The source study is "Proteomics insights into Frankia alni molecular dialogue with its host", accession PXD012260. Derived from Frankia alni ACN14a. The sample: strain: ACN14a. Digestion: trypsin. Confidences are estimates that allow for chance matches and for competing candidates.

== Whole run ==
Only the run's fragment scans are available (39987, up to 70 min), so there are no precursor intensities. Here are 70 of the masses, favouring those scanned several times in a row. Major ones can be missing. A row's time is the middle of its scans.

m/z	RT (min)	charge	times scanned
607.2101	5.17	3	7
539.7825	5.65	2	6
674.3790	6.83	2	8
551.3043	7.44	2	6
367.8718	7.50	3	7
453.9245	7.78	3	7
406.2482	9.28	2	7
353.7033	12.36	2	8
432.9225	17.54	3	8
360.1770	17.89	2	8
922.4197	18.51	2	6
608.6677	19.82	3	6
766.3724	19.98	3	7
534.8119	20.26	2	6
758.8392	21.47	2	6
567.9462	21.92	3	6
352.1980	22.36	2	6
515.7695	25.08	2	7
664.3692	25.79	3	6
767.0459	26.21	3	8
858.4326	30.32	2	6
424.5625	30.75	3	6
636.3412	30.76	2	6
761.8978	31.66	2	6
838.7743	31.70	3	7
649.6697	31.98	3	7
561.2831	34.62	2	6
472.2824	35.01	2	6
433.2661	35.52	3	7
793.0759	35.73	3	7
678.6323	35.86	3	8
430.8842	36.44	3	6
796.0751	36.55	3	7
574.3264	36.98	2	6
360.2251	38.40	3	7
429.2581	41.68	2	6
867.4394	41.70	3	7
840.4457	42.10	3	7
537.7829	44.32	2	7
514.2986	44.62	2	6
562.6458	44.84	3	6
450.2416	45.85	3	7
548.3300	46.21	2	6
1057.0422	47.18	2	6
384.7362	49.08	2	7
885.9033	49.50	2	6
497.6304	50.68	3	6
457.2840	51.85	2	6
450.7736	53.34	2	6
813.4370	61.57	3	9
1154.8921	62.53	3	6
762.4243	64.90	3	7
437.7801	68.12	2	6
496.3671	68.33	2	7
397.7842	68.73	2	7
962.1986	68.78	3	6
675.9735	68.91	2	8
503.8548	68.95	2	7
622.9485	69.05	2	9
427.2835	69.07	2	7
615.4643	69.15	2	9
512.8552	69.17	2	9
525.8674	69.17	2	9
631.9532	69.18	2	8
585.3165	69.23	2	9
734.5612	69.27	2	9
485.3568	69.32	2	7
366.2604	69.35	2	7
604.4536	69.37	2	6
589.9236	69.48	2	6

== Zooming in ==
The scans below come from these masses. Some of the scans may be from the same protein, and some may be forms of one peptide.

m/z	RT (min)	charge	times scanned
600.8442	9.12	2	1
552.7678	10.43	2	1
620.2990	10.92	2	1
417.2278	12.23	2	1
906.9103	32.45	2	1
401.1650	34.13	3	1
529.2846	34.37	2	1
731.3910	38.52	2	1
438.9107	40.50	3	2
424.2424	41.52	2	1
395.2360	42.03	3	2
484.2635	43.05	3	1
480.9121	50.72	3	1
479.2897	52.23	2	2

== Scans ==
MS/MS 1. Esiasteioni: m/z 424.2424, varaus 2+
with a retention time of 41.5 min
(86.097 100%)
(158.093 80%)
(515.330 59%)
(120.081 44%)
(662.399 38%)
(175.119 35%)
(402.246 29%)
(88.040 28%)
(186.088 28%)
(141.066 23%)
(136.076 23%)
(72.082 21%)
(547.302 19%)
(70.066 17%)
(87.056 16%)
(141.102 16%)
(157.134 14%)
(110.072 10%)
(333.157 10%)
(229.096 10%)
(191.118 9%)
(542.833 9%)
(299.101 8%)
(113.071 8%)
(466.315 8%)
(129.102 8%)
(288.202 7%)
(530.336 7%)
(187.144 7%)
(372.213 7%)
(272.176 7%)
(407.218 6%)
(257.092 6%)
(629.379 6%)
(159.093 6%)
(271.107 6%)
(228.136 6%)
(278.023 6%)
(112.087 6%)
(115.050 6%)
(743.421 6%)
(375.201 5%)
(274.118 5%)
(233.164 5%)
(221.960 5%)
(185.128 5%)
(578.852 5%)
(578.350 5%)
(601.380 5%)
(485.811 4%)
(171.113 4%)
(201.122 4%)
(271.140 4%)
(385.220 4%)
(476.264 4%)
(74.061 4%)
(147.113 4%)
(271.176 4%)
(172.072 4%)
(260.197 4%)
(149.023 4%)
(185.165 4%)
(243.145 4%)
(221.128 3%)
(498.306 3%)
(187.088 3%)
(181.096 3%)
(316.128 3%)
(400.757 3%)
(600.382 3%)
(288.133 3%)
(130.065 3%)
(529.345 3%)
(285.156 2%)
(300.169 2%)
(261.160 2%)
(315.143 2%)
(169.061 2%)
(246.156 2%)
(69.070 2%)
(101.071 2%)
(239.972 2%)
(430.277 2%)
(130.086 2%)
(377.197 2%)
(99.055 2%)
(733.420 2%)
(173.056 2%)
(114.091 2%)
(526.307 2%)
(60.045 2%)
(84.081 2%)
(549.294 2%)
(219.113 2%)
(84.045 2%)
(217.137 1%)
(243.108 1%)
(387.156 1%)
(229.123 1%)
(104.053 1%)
Fragment annotation:
* 175.119 = y1 +R
* 288.202 = y2 +L
* 402.246 = y3 +N
* 515.330 = y4 +L
* 662.399 = y5 +F
* 186.088 = b2 +NA
* 333.157 = b3 +F
* 271.176 = y2-NH3
* 385.220 = y3-NH3
* 498.306 = y4-NH3
* 169.061 = b2-NH3
* 315.143 = b3-H2O
* 316.128 = b3-NH3
* 87.056 = a1
* 158.093 = a2
* 191.118 = int(AF-CO)
* 219.113 = int(AF)
* 228.136 = int(LN)
* 233.164 = int(FL-CO)
* 261.160 = int(FL)
* 375.201 = int(FLN)
* 86.097 = Imm-L/I
* 112.087 = Imm-R-NH3
* 120.081 = Imm-F
* 187.088 = b2 iso1
Top hit: NAFLNLR (99%)

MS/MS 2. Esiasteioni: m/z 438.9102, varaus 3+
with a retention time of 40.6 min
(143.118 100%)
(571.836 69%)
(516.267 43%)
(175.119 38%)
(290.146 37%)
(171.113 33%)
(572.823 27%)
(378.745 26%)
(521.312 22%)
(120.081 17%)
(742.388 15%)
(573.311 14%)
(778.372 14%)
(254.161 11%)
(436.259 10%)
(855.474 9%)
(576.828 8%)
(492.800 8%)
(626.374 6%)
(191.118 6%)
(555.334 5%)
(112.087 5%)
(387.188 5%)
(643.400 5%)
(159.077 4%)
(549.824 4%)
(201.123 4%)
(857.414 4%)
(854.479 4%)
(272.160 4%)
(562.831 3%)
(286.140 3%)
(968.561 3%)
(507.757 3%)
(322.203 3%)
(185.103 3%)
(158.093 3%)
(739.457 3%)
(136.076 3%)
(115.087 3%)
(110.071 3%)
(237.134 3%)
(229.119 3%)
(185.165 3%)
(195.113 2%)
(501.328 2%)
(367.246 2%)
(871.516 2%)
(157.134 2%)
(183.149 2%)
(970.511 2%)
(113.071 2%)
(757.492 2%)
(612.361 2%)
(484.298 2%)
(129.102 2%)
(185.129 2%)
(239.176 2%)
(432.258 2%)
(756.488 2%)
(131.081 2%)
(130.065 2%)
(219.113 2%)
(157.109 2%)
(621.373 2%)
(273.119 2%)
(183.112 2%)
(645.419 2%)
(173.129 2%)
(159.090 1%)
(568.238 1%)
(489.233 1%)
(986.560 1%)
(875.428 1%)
Fragment annotation:
* 175.119 = y1 +R
* 290.146 = y2 +D
* 568.238 = y4 +YD
* 778.372 = y6 +PL
* 516.267 = y8 2+ +PR
* 171.113 = b2 +GL
* 157.109 = y1-H2O
* 158.093 = y1-NH3
* 273.119 = y2-NH3
* 507.757 = y8-NH3 2+
* 143.118 = a2
* 254.161 = int(PR)
* 367.246 = int(LPR)
* 489.233 = int(PLYD)
* 742.388 = int(PRPLYD)
* 112.087 = Imm-R-NH3
* 136.076 = Imm-Y
Top hit: GLLPRPLYDDR (99%)
Further peaks fit a co-eluting peptide: AVTGLDLAAAVRR, 3+, precursor 438.26. Ions: b3 272.160, y4 501.328, y6 643.400, y7 756.488, y8 871.516

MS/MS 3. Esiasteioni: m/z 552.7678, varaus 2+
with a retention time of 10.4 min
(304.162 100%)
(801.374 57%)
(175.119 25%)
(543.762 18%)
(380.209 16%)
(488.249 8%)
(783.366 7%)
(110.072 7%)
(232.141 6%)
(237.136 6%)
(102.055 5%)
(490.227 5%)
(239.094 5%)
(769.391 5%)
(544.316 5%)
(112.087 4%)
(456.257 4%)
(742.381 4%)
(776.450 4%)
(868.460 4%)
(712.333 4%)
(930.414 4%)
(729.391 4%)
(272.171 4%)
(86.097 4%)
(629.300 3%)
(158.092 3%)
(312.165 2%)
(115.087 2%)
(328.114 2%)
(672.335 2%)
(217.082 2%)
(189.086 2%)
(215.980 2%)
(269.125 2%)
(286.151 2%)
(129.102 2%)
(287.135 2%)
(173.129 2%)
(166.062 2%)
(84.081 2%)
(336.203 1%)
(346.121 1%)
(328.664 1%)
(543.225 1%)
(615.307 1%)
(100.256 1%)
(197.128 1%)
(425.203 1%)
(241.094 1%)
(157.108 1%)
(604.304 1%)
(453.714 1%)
Fragment annotation:
* 175.119 = y1 +R
* 304.162 = y2 +E
* 490.227 = y4 +AD
* 380.209 = y6 2+ +LR
* 488.249 = y8 2+ +SE
* 217.082 = b2 +ES
* 346.121 = b3 +E
* 615.307 = b5 +LR
* 801.374 = b7 +AD
* 930.414 = b8 +E
* 157.108 = y1-H2O
* 158.092 = y1-NH3
* 286.151 = y2-H2O
* 287.135 = y2-NH3
* 629.300 = y5-NH3
* 742.381 = y6-NH3
* 328.114 = b3-H2O
* 783.366 = b7-H2O
* 102.055 = a1
* 189.086 = a2
* 543.762 = precursor-H2O 2+
* 456.257 = int(LRAD)
* 86.097 = Imm-L/I
* 112.087 = Imm-R-NH3
Top hit: ESELRADER (99%)

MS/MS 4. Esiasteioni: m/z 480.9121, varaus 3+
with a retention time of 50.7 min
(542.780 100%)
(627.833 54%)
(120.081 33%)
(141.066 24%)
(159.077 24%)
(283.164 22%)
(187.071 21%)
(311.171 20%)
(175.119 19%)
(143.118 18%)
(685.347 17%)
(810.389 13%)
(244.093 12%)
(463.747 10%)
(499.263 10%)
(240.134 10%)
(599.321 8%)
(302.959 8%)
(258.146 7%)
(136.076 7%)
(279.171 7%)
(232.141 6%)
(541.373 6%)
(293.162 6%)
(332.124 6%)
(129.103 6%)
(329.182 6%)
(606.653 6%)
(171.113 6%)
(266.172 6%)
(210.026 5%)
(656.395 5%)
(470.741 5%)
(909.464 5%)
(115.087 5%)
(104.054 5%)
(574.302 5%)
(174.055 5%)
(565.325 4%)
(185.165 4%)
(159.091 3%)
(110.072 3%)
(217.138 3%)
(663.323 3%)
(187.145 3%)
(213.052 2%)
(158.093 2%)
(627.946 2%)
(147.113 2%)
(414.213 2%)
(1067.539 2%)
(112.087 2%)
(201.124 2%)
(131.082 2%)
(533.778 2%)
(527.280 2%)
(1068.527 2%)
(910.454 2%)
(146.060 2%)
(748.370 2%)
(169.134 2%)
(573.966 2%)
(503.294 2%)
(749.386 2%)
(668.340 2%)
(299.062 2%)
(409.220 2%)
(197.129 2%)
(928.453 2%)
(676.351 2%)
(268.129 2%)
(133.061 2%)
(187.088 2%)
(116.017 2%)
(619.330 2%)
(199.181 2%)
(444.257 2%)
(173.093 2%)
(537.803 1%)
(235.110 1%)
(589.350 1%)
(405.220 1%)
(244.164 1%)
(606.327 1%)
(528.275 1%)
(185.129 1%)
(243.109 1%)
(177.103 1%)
Fragment annotation:
* 175.119 = y1 +R
* 409.220 = y3 +FS
* 565.325 = y4 +R
* 283.164 = y4 2+
* 414.213 = y6 2+ +FD
* 463.747 = y7 2+ +V
* 499.263 = y8 2+ +A
* 542.780 = y9 2+ +S
* 599.321 = y10 2+ +I
* 627.833 = y11 2+ +G
* 685.347 = y12 2+ +D
* 187.071 = b2 +AD
* 244.093 = b3 +G
* 158.093 = y1-NH3
* 663.323 = y5-NH3
* 810.389 = y6-NH3
* 909.464 = y7-NH3
* 533.778 = y9-H2O 2+
* 159.077 = a2
* 143.118 = int(GI-CO)
* 171.113 = int(GI)
* 201.124 = int(IS)
* 235.110 = int(FS)
* 240.134 = int(GIS-H2O)
* 258.146 = int(GIS)
* 329.182 = int(GISA)
* 112.087 = Imm-R-NH3
* 120.081 = Imm-F
Top hit: ADGISAVFDRFSR (99%)

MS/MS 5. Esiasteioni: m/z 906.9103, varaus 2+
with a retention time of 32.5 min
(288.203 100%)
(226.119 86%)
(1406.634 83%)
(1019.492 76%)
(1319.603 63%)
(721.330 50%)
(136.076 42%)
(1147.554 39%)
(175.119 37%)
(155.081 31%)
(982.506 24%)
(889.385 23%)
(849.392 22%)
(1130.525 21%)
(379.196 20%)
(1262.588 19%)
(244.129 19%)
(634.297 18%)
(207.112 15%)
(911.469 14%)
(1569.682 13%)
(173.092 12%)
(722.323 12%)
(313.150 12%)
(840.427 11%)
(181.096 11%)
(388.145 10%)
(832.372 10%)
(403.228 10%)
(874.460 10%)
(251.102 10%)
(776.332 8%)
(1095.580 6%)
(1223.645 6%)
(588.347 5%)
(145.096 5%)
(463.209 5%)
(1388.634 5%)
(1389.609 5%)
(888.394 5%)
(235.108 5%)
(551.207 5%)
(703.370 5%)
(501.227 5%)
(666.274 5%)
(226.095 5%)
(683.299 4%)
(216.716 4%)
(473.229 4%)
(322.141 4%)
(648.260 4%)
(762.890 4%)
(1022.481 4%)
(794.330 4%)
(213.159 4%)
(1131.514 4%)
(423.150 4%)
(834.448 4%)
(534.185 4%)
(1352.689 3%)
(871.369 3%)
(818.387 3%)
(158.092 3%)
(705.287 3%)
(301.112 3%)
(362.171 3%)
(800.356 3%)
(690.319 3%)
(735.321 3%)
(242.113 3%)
Fragment annotation:
* 175.119 = y1 +R
* 288.203 = y2 +L
* 403.228 = y3 +D
* 634.297 = y5 +C(cam)A
* 721.330 = y6 +S
* 849.392 = y7 +Q
* 1019.492 = y9 +IG
* 1147.554 = y10 +Q
* 1262.588 = y11 +D
* 1319.603 = y12 +G
* 1406.634 = y13 +S
* 1569.682 = y14 +Y
* 173.092 = b2 +AT
* 244.129 = b3 +A
* 666.274 = b7
* 794.330 = b8 +Q
* 158.092 = y1-NH3
* 832.372 = y7-NH3
* 888.394 = y8-H2O
* 889.385 = y8-NH3
* 1130.525 = y10-NH3
* 1388.634 = y13-H2O
* 1389.609 = y13-NH3
* 155.081 = b2-H2O
* 226.119 = b3-H2O
* 648.260 = b7-H2O
* 145.096 = a2
* 207.112 = int(AY-CO)
* 235.108 = int(AY)
* 251.102 = int(YS)
* 301.112 = int(GDQ)
* 322.141 = int(AYS)
* 388.145 = int(SGDQ)
* 423.150 = int(YSGD)
* 136.076 = Imm-Y
Top hit: ATAYSGDQIGQSC(cam)ADLR (99%)

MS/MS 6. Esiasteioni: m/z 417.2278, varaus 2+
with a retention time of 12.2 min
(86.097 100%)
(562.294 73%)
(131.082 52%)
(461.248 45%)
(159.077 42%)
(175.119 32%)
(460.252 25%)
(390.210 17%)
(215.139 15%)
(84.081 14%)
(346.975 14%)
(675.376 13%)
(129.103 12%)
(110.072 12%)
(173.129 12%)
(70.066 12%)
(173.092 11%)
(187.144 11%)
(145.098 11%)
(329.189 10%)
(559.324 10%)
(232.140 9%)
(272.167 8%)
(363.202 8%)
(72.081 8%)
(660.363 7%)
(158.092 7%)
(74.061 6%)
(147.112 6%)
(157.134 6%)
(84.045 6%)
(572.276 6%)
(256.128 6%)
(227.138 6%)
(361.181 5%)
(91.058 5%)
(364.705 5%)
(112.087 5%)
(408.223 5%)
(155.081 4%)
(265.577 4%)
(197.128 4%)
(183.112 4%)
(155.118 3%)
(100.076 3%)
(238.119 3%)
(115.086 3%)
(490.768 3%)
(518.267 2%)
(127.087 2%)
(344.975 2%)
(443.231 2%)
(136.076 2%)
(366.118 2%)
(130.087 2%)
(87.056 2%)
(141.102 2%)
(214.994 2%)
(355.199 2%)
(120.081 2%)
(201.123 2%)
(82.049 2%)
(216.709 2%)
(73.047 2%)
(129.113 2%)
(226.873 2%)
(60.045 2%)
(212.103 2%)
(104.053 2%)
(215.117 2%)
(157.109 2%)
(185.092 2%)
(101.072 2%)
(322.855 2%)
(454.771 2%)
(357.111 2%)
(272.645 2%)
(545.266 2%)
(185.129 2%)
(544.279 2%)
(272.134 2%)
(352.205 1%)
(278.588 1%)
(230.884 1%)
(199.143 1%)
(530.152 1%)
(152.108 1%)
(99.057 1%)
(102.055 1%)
Fragment annotation:
* 175.119 = y1 +R
* 390.210 = y3 +TN
* 461.248 = y4 +A
* 562.294 = y5 +T
* 675.376 = y6 +L
* 159.077 = b2 +SA
* 157.109 = y1-H2O
* 158.092 = y1-NH3
* 272.134 = y2-NH3
* 544.279 = y5-H2O
* 545.266 = y5-NH3
* 272.645 = y5-H2O 2+
* 329.189 = y6-H2O 2+
* 364.705 = y7-H2O 2+
* 355.199 = b4-H2O
* 60.045 = a1
* 131.082 = a2
* 408.223 = precursor-H2O 2+
* 145.098 = int(TA-CO)
* 155.081 = int(TA-H2O)
* 157.134 = int(AL-CO)
* 173.092 = int(TA)
* 185.129 = int(AL)
* 187.144 = int(LT-CO)
* 197.128 = int(LT-H2O)
* 215.139 = int(LT)
* 74.061 = Imm-T
* 86.097 = Imm-L/I
* 87.056 = Imm-N
* 112.087 = Imm-R-NH3
* 129.113 = Imm-R
Top hit: SALTATNR (99%)

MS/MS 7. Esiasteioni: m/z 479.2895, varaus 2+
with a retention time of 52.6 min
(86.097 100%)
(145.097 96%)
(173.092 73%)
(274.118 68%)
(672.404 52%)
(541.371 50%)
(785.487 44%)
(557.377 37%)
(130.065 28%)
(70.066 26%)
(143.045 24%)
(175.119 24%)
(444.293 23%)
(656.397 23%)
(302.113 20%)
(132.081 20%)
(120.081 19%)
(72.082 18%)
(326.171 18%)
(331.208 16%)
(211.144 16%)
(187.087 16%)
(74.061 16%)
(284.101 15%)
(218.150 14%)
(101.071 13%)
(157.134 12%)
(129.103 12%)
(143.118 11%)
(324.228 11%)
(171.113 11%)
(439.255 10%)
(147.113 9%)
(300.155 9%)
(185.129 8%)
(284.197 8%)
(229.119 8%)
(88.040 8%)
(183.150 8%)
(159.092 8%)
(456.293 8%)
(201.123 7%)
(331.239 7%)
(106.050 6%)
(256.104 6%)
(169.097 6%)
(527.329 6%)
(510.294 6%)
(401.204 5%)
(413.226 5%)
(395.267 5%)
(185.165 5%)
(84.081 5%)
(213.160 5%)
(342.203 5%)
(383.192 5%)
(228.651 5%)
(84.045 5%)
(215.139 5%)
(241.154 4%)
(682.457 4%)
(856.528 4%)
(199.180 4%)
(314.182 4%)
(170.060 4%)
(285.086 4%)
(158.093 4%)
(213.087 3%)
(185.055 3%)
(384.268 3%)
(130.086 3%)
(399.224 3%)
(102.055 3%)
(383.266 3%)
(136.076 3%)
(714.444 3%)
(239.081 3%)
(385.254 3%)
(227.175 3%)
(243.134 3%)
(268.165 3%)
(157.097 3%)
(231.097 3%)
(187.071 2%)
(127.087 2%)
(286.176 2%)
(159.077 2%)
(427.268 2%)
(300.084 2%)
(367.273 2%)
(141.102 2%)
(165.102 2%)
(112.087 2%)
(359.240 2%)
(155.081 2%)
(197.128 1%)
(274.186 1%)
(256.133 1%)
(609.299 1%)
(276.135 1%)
Fragment annotation:
* 175.119 = y1 +R
* 274.186 = y2 +V
* 331.208 = y3 +G
* 444.293 = y4 +L
* 557.377 = y5 +L
* 672.404 = y6 +D
* 785.487 = y7 +L
* 856.528 = y8 +A
* 173.092 = b2 +TA
* 286.176 = b3 +L
* 401.204 = b4 +D
* 158.093 = y1-NH3
* 314.182 = y3-NH3
* 427.268 = y4-NH3
* 155.081 = b2-H2O
* 268.165 = b3-H2O
* 383.192 = b4-H2O
* 74.061 = a1
* 145.097 = a2
* 129.103 = int(GV-CO)
* 143.118 = int(LG-CO)
* 157.097 = int(GV)
* 157.134 = int(AL-CO)
* 171.113 = int(LG)
* 185.129 = int(AL)
* 199.180 = int(LL-CO)
* 201.123 = int(LD-CO)
* 227.175 = int(LL)
* 229.119 = int(LD)
* 284.197 = int(LLG)
* 300.155 = int(ALD)
* 342.203 = int(LDL)
* 383.266 = int(LLGV)
* 399.224 = int(DLLG)
* 72.082 = Imm-V
* 86.097 = Imm-L/I
* 88.040 = Imm-D
* 112.087 = Imm-R-NH3
Top hit: TALDLLGVR (99%)

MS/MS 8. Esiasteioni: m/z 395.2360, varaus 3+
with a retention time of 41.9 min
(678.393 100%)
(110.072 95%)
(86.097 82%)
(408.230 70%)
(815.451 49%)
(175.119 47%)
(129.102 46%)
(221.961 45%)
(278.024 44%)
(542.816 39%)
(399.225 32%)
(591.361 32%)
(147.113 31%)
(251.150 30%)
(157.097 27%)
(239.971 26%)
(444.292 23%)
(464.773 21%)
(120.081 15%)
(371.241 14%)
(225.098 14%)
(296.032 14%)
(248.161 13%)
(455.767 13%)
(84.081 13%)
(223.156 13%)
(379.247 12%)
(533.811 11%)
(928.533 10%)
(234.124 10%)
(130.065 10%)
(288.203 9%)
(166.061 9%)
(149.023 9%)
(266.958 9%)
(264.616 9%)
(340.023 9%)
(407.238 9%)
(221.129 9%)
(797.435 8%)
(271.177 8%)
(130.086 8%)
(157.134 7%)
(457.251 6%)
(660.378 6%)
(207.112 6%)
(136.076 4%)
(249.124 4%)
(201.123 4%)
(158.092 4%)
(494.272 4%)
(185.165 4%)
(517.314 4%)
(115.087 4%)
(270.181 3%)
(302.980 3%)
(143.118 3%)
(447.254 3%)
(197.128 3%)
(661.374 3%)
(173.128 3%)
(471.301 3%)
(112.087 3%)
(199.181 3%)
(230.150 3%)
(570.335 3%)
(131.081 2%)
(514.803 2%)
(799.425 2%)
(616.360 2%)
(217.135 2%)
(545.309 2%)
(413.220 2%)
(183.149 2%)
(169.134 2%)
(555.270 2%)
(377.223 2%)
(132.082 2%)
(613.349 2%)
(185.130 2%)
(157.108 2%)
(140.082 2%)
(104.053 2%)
Fragment annotation:
* 175.119 = y1 +R
* 288.203 = y2 +L
* 444.292 = y4 +GV
* 591.361 = y5 +F
* 678.393 = y6 +S
* 815.451 = y7 +H
* 408.230 = y7 2+
* 928.533 = y8 +L
* 464.773 = y8 2+
* 542.816 = y10 2+ +GV
* 157.097 = b2 +VG
* 797.435 = b8
* 157.108 = y1-H2O
* 158.092 = y1-NH3
* 271.177 = y2-NH3
* 660.378 = y6-H2O
* 455.767 = y8-H2O 2+
* 533.811 = y10-H2O 2+
* 129.102 = a2
* 223.156 = int(LH-CO)
* 225.098 = int(HS)
* 251.150 = int(LH)
* 270.181 = int(GVL)
* 407.238 = int(GVLH)
* 86.097 = Imm-L/I
* 110.072 = Imm-H
* 112.087 = Imm-R-NH3
* 120.081 = Imm-F
Top hit: VGVLHSFGVLR (99%)

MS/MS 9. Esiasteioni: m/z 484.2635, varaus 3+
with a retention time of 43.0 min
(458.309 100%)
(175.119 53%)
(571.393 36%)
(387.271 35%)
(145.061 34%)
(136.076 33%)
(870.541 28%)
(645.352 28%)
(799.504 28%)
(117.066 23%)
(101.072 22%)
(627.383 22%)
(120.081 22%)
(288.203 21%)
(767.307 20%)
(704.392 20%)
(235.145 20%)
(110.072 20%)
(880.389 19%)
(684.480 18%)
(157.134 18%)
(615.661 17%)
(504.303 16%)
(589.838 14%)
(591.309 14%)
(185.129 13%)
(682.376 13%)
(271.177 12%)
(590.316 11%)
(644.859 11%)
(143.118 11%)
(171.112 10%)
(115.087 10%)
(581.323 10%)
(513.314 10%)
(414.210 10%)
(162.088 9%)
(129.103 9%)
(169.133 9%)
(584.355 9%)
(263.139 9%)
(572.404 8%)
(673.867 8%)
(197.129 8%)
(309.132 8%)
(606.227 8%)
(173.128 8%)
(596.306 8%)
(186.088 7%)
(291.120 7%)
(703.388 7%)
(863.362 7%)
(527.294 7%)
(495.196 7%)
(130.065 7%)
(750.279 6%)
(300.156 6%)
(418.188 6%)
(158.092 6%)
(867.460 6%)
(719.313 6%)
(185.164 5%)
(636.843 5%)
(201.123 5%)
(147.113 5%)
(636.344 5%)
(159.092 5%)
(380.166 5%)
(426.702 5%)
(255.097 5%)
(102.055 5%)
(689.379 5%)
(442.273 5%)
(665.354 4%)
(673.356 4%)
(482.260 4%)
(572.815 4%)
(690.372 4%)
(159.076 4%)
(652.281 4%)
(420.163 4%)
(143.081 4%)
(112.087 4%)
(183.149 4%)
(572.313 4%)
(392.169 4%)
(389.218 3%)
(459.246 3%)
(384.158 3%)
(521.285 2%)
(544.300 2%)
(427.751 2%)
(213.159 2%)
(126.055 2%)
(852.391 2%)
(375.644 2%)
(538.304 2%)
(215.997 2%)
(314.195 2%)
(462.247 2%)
Fragment annotation:
* 175.119 = y1 +R
* 288.203 = y2 +L
* 387.271 = y3 +V
* 458.309 = y4 +A
* 571.393 = y5 +L
* 684.480 = y6 +L
* 799.504 = y7 +D
* 870.541 = y8 +A
* 504.303 = y9 2+ +H
* 589.838 = y11 2+ +GN
* 682.376 = y13 2+ +GQ
* 145.061 = b2 +SG
* 652.281 = b7
* 767.307 = b8 +D
* 384.158 = b8 2+
* 880.389 = b9 +L
* 158.092 = y1-NH3
* 271.177 = y2-NH3
* 581.323 = y11-NH3 2+
* 644.859 = y12-H2O 2+
* 645.352 = y12-NH3 2+
* 673.867 = y13-NH3 2+
* 750.279 = b8-NH3
* 375.644 = b8-NH3 2+
* 863.362 = b9-NH3
* 117.066 = a2
* 852.391 = a9
* 143.118 = int(AV-CO)
* 157.134 = int(LA-CO)
* 171.112 = int(AV)
* 185.129 = int(LA)
* 185.164 = int(VL-CO)
* 186.088 = int(GQ)
* 213.159 = int(VL)
* 300.156 = int(ADL)
* 309.132 = int(GNH)
* 380.166 = int(GNHA)
* 101.072 = Imm-Q
* 110.072 = Imm-H
* 112.087 = Imm-R-NH3
Top hit: SGQGNHADLLAVLR (99%)

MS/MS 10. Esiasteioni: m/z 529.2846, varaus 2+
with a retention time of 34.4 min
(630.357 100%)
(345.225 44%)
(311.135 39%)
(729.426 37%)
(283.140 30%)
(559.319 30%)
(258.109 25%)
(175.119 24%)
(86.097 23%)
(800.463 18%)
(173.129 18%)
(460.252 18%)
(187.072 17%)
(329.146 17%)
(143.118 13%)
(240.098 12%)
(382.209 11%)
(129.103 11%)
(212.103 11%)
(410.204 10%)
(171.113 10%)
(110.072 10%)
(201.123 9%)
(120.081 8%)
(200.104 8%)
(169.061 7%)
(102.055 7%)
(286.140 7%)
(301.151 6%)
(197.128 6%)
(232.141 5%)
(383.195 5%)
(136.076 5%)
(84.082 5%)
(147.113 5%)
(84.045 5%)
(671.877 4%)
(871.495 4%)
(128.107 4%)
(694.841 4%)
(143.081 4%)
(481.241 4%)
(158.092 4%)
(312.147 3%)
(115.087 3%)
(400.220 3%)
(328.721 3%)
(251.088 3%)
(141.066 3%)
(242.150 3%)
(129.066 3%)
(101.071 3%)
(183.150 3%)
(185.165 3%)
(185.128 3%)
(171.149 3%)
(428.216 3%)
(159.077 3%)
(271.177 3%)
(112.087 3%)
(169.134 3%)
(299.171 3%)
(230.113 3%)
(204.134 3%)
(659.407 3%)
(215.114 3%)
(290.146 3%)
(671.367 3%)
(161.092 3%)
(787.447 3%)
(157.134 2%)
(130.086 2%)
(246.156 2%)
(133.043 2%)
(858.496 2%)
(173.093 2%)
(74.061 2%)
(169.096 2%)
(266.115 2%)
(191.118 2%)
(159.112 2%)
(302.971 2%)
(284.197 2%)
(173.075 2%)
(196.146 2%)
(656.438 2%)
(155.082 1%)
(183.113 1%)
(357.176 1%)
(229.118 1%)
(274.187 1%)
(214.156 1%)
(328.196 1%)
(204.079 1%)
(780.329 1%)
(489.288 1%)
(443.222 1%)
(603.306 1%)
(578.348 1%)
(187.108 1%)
Fragment annotation:
* 175.119 = y1 +R
* 232.141 = y2 +G
* 345.225 = y3 +L
* 460.252 = y4 +D
* 559.319 = y5 +V
* 630.357 = y6 +A
* 729.426 = y7 +V
* 800.463 = y8 +A
* 871.495 = y9 +A
* 187.072 = b2 +EG
* 258.109 = b3 +A
* 329.146 = b4 +A
* 428.216 = b5 +V
* 158.092 = y1-NH3
* 215.114 = y2-NH3
* 328.196 = y3-NH3
* 443.222 = y4-NH3
* 169.061 = b2-H2O
* 240.098 = b3-H2O
* 311.135 = b4-H2O
* 410.204 = b5-H2O
* 481.241 = b6-H2O
* 102.055 = a1
* 159.077 = a2
* 230.113 = a3
* 301.151 = a4
* 400.220 = a5
* 101.071 = int(GA-CO)
* 115.087 = int(AA-CO)
* 129.066 = int(GA)
* 143.081 = int(AA)
* 143.118 = int(AV-CO)
* 171.113 = int(AV)
* 200.104 = int(GAA)
* 201.123 = int(DL-CO)
* 229.118 = int(DL)
* 242.150 = int(AAV)
* 286.140 = int(AVD)
* 299.171 = int(GAAV)
* 84.045 = Imm-E-H2O
* 86.097 = Imm-L/I
* 112.087 = Imm-R-NH3
Top hit: EGAAVAVDLGR (99%)

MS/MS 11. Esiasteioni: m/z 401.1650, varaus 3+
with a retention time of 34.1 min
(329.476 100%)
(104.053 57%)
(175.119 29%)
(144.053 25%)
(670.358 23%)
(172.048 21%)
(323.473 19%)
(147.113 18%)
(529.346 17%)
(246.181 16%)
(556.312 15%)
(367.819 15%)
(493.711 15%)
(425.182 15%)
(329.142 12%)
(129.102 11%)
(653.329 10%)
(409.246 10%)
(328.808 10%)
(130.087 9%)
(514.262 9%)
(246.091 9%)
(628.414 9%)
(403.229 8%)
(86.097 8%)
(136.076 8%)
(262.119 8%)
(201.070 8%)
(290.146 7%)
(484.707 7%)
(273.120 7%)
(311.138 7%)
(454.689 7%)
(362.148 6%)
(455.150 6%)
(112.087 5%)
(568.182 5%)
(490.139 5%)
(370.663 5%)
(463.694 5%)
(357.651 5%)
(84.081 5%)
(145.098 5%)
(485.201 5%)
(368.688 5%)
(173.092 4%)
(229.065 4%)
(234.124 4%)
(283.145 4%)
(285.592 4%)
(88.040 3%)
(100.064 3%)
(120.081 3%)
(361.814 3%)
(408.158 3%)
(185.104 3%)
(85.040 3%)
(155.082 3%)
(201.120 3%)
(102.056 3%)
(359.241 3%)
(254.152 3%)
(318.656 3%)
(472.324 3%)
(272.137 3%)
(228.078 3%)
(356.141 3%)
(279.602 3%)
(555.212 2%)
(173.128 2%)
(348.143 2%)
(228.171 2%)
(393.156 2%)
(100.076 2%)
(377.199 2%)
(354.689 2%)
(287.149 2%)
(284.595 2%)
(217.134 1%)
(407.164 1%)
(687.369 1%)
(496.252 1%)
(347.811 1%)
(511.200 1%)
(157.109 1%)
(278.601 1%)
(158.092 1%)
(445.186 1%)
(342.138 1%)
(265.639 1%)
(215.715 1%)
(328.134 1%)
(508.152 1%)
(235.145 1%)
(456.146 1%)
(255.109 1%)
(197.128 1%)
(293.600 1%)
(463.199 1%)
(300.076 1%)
Fragment annotation: none
Top hit: none found

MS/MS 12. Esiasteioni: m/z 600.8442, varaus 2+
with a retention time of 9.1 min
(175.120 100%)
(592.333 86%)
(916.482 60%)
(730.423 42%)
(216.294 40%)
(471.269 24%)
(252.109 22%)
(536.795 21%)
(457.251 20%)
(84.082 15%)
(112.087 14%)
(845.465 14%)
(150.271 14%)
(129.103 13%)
Fragment annotation:
* 175.120 = y1 +R
* 730.423 = y7
* 916.482 = y9 +AD
* 536.795 = y10 2+ +R
* 471.269 = b4
* 457.251 = b9 2+
* 592.333 = precursor-NH3 2+
* 84.082 = Imm-K-NH3
* 112.087 = Imm-R-NH3
Top hit: KRADTAAQALR (99%)

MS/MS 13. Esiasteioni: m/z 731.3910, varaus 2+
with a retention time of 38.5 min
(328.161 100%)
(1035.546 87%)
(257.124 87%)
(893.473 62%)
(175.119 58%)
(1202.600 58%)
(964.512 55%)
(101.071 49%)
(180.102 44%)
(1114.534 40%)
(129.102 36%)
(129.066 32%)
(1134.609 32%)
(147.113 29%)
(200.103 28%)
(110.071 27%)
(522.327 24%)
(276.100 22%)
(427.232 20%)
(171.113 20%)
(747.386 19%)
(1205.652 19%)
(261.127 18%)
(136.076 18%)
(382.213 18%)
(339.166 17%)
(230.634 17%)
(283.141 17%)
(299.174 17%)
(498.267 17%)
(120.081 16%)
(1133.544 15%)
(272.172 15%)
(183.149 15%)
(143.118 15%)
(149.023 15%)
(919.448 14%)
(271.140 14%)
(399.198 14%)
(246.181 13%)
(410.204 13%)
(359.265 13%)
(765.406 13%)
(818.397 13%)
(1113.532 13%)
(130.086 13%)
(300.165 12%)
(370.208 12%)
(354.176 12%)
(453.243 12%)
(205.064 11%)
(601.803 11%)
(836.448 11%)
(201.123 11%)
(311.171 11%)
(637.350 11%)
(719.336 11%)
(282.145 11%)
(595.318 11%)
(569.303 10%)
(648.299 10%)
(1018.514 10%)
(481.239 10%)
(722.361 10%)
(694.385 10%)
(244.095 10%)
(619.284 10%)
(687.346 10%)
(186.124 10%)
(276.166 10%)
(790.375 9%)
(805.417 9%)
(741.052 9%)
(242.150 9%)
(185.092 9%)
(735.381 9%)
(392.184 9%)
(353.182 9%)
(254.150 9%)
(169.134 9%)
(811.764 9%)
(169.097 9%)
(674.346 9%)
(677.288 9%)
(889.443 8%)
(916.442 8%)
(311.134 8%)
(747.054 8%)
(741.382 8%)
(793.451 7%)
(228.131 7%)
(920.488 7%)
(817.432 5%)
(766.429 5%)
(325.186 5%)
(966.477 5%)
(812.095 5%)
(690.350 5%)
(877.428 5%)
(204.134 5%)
Fragment annotation:
* 147.113 = y1 +K
* 246.181 = y2 +V
* 359.265 = y3 +L
* 522.327 = y4 +Y
* 637.350 = y5 +D
* 765.406 = y6 +Q
* 836.448 = y7 +A
* 893.473 = y8 +G
* 964.512 = y9 +A
* 1035.546 = y10 +A
* 1134.609 = y11 +V
* 1205.652 = y12 +A
* 129.066 = b2 +GA
* 257.124 = b3 +Q
* 328.161 = b4 +A
* 427.232 = b5 +V
* 498.267 = b6 +A
* 569.303 = b7 +A
* 129.102 = y1-H2O
* 130.086 = y1-NH3
* 1018.514 = y10-NH3
* 311.134 = b4-NH3
* 410.204 = b5-NH3
* 481.239 = b6-NH3
* 101.071 = a2
* 300.165 = a4
* 143.118 = int(AV-CO)
* 171.113 = int(AV)
* 200.103 = int(AQ)
* 242.150 = int(AVA)
* 244.095 = int(QD)
* 271.140 = int(AQA)
* 299.174 = int(QAV)
* 370.208 = int(AQAV)
* 392.184 = int(DYL)
* 136.076 = Imm-Y
Top hit: GAQAVAAGAQDYLVK (99%)

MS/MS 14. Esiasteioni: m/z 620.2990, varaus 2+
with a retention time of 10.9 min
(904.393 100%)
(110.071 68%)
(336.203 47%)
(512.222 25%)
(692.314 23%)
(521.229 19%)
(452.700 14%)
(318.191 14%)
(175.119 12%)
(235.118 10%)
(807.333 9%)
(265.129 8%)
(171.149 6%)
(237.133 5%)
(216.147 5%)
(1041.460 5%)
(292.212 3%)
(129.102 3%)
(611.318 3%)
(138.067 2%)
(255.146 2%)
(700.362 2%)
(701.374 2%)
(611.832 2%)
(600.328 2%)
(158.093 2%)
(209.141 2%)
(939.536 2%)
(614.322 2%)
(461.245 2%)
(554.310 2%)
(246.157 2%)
Fragment annotation:
* 175.119 = y1 +R
* 246.157 = y2 +A
* 461.245 = y5 +AGS
* 692.314 = y7 +AC(cam)
* 807.333 = y8 +D
* 904.393 = y9 +P
* 452.700 = y9 2+
* 1041.460 = y10 +H
* 521.229 = y10 2+
* 336.203 = b3 +VVH
* 158.093 = y1-NH3
* 512.222 = y10-H2O 2+
* 318.191 = b3-H2O
* 171.149 = a2
* 209.141 = int(VH-CO)
* 235.118 = int(HP)
* 237.133 = int(VH)
* 110.071 = Imm-H
Top hit: VVHPDAC(cam)AGSAR (99%)

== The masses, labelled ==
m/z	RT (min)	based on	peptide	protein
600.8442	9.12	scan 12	KRADTAAQALR	Sensory transduction histidine kinase (Q0RSX9)
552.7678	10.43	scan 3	ESELRADER	Sensory transduction histidine kinase (Q0RSX9)
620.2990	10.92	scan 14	VVHPDAC(cam)AGSAR	Heat shock protein, hsp90-family (Q0RUD5)
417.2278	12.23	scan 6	SALTATNR	Peptidase M48 domain-containing protein (Q0RJ28)
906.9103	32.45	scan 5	ATAYSGDQIGQSC(cam)ADLR	Peptidase M48 domain-containing protein (Q0RJ28)
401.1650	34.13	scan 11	not assigned	-
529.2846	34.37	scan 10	EGAAVAVDLGR	DAGKc domain-containing protein (Q0RFP7)
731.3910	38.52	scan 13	GAQAVAAGAQDYLVK	Sensory transduction histidine kinase (Q0RSX9)
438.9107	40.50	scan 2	GLLPRPLYDDR	Sensory transduction histidine kinase (Q0RSX9)
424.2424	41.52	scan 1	NAFLNLR	Formyl-CoA transferase (Q0RSR3)
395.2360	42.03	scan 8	VGVLHSFGVLR	Heat shock protein, hsp90-family (Q0RUD5)
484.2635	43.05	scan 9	SGQGNHADLLAVLR	DAGKc domain-containing protein (Q0RFP7)
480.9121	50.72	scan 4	ADGISAVFDRFSR	DAGKc domain-containing protein (Q0RFP7)
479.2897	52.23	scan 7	TALDLLGVR	Heat shock protein, hsp90-family (Q0RUD5)

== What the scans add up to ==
- Scans 2, 3, 12 and 13: 4 peptides of Sensory transduction histidine kinase (FRAAL0651, Q0RSX9). These scans cover residues 97-111, 130-149 and 155-165 of its 388 residues.
- Scans 4, 9 and 10: 3 peptides of DAGKc domain-containing protein (FRAAL5054, Q0RFP7). These scans cover residues 215-228 and 311-334 of its 502 residues.
- Scans 5 and 6: 2 peptides of Peptidase M48 domain-containing protein (FRAAL3843, Q0RJ28). These scans cover residues 191-215 of its 481 residues.
- Scans 7, 8 and 14: 3 peptides of Heat shock protein, hsp90-family (FRAAL0126, Q0RUD5). These scans cover residues 577-585, 688-699 and 816-826 of its 1227 residues.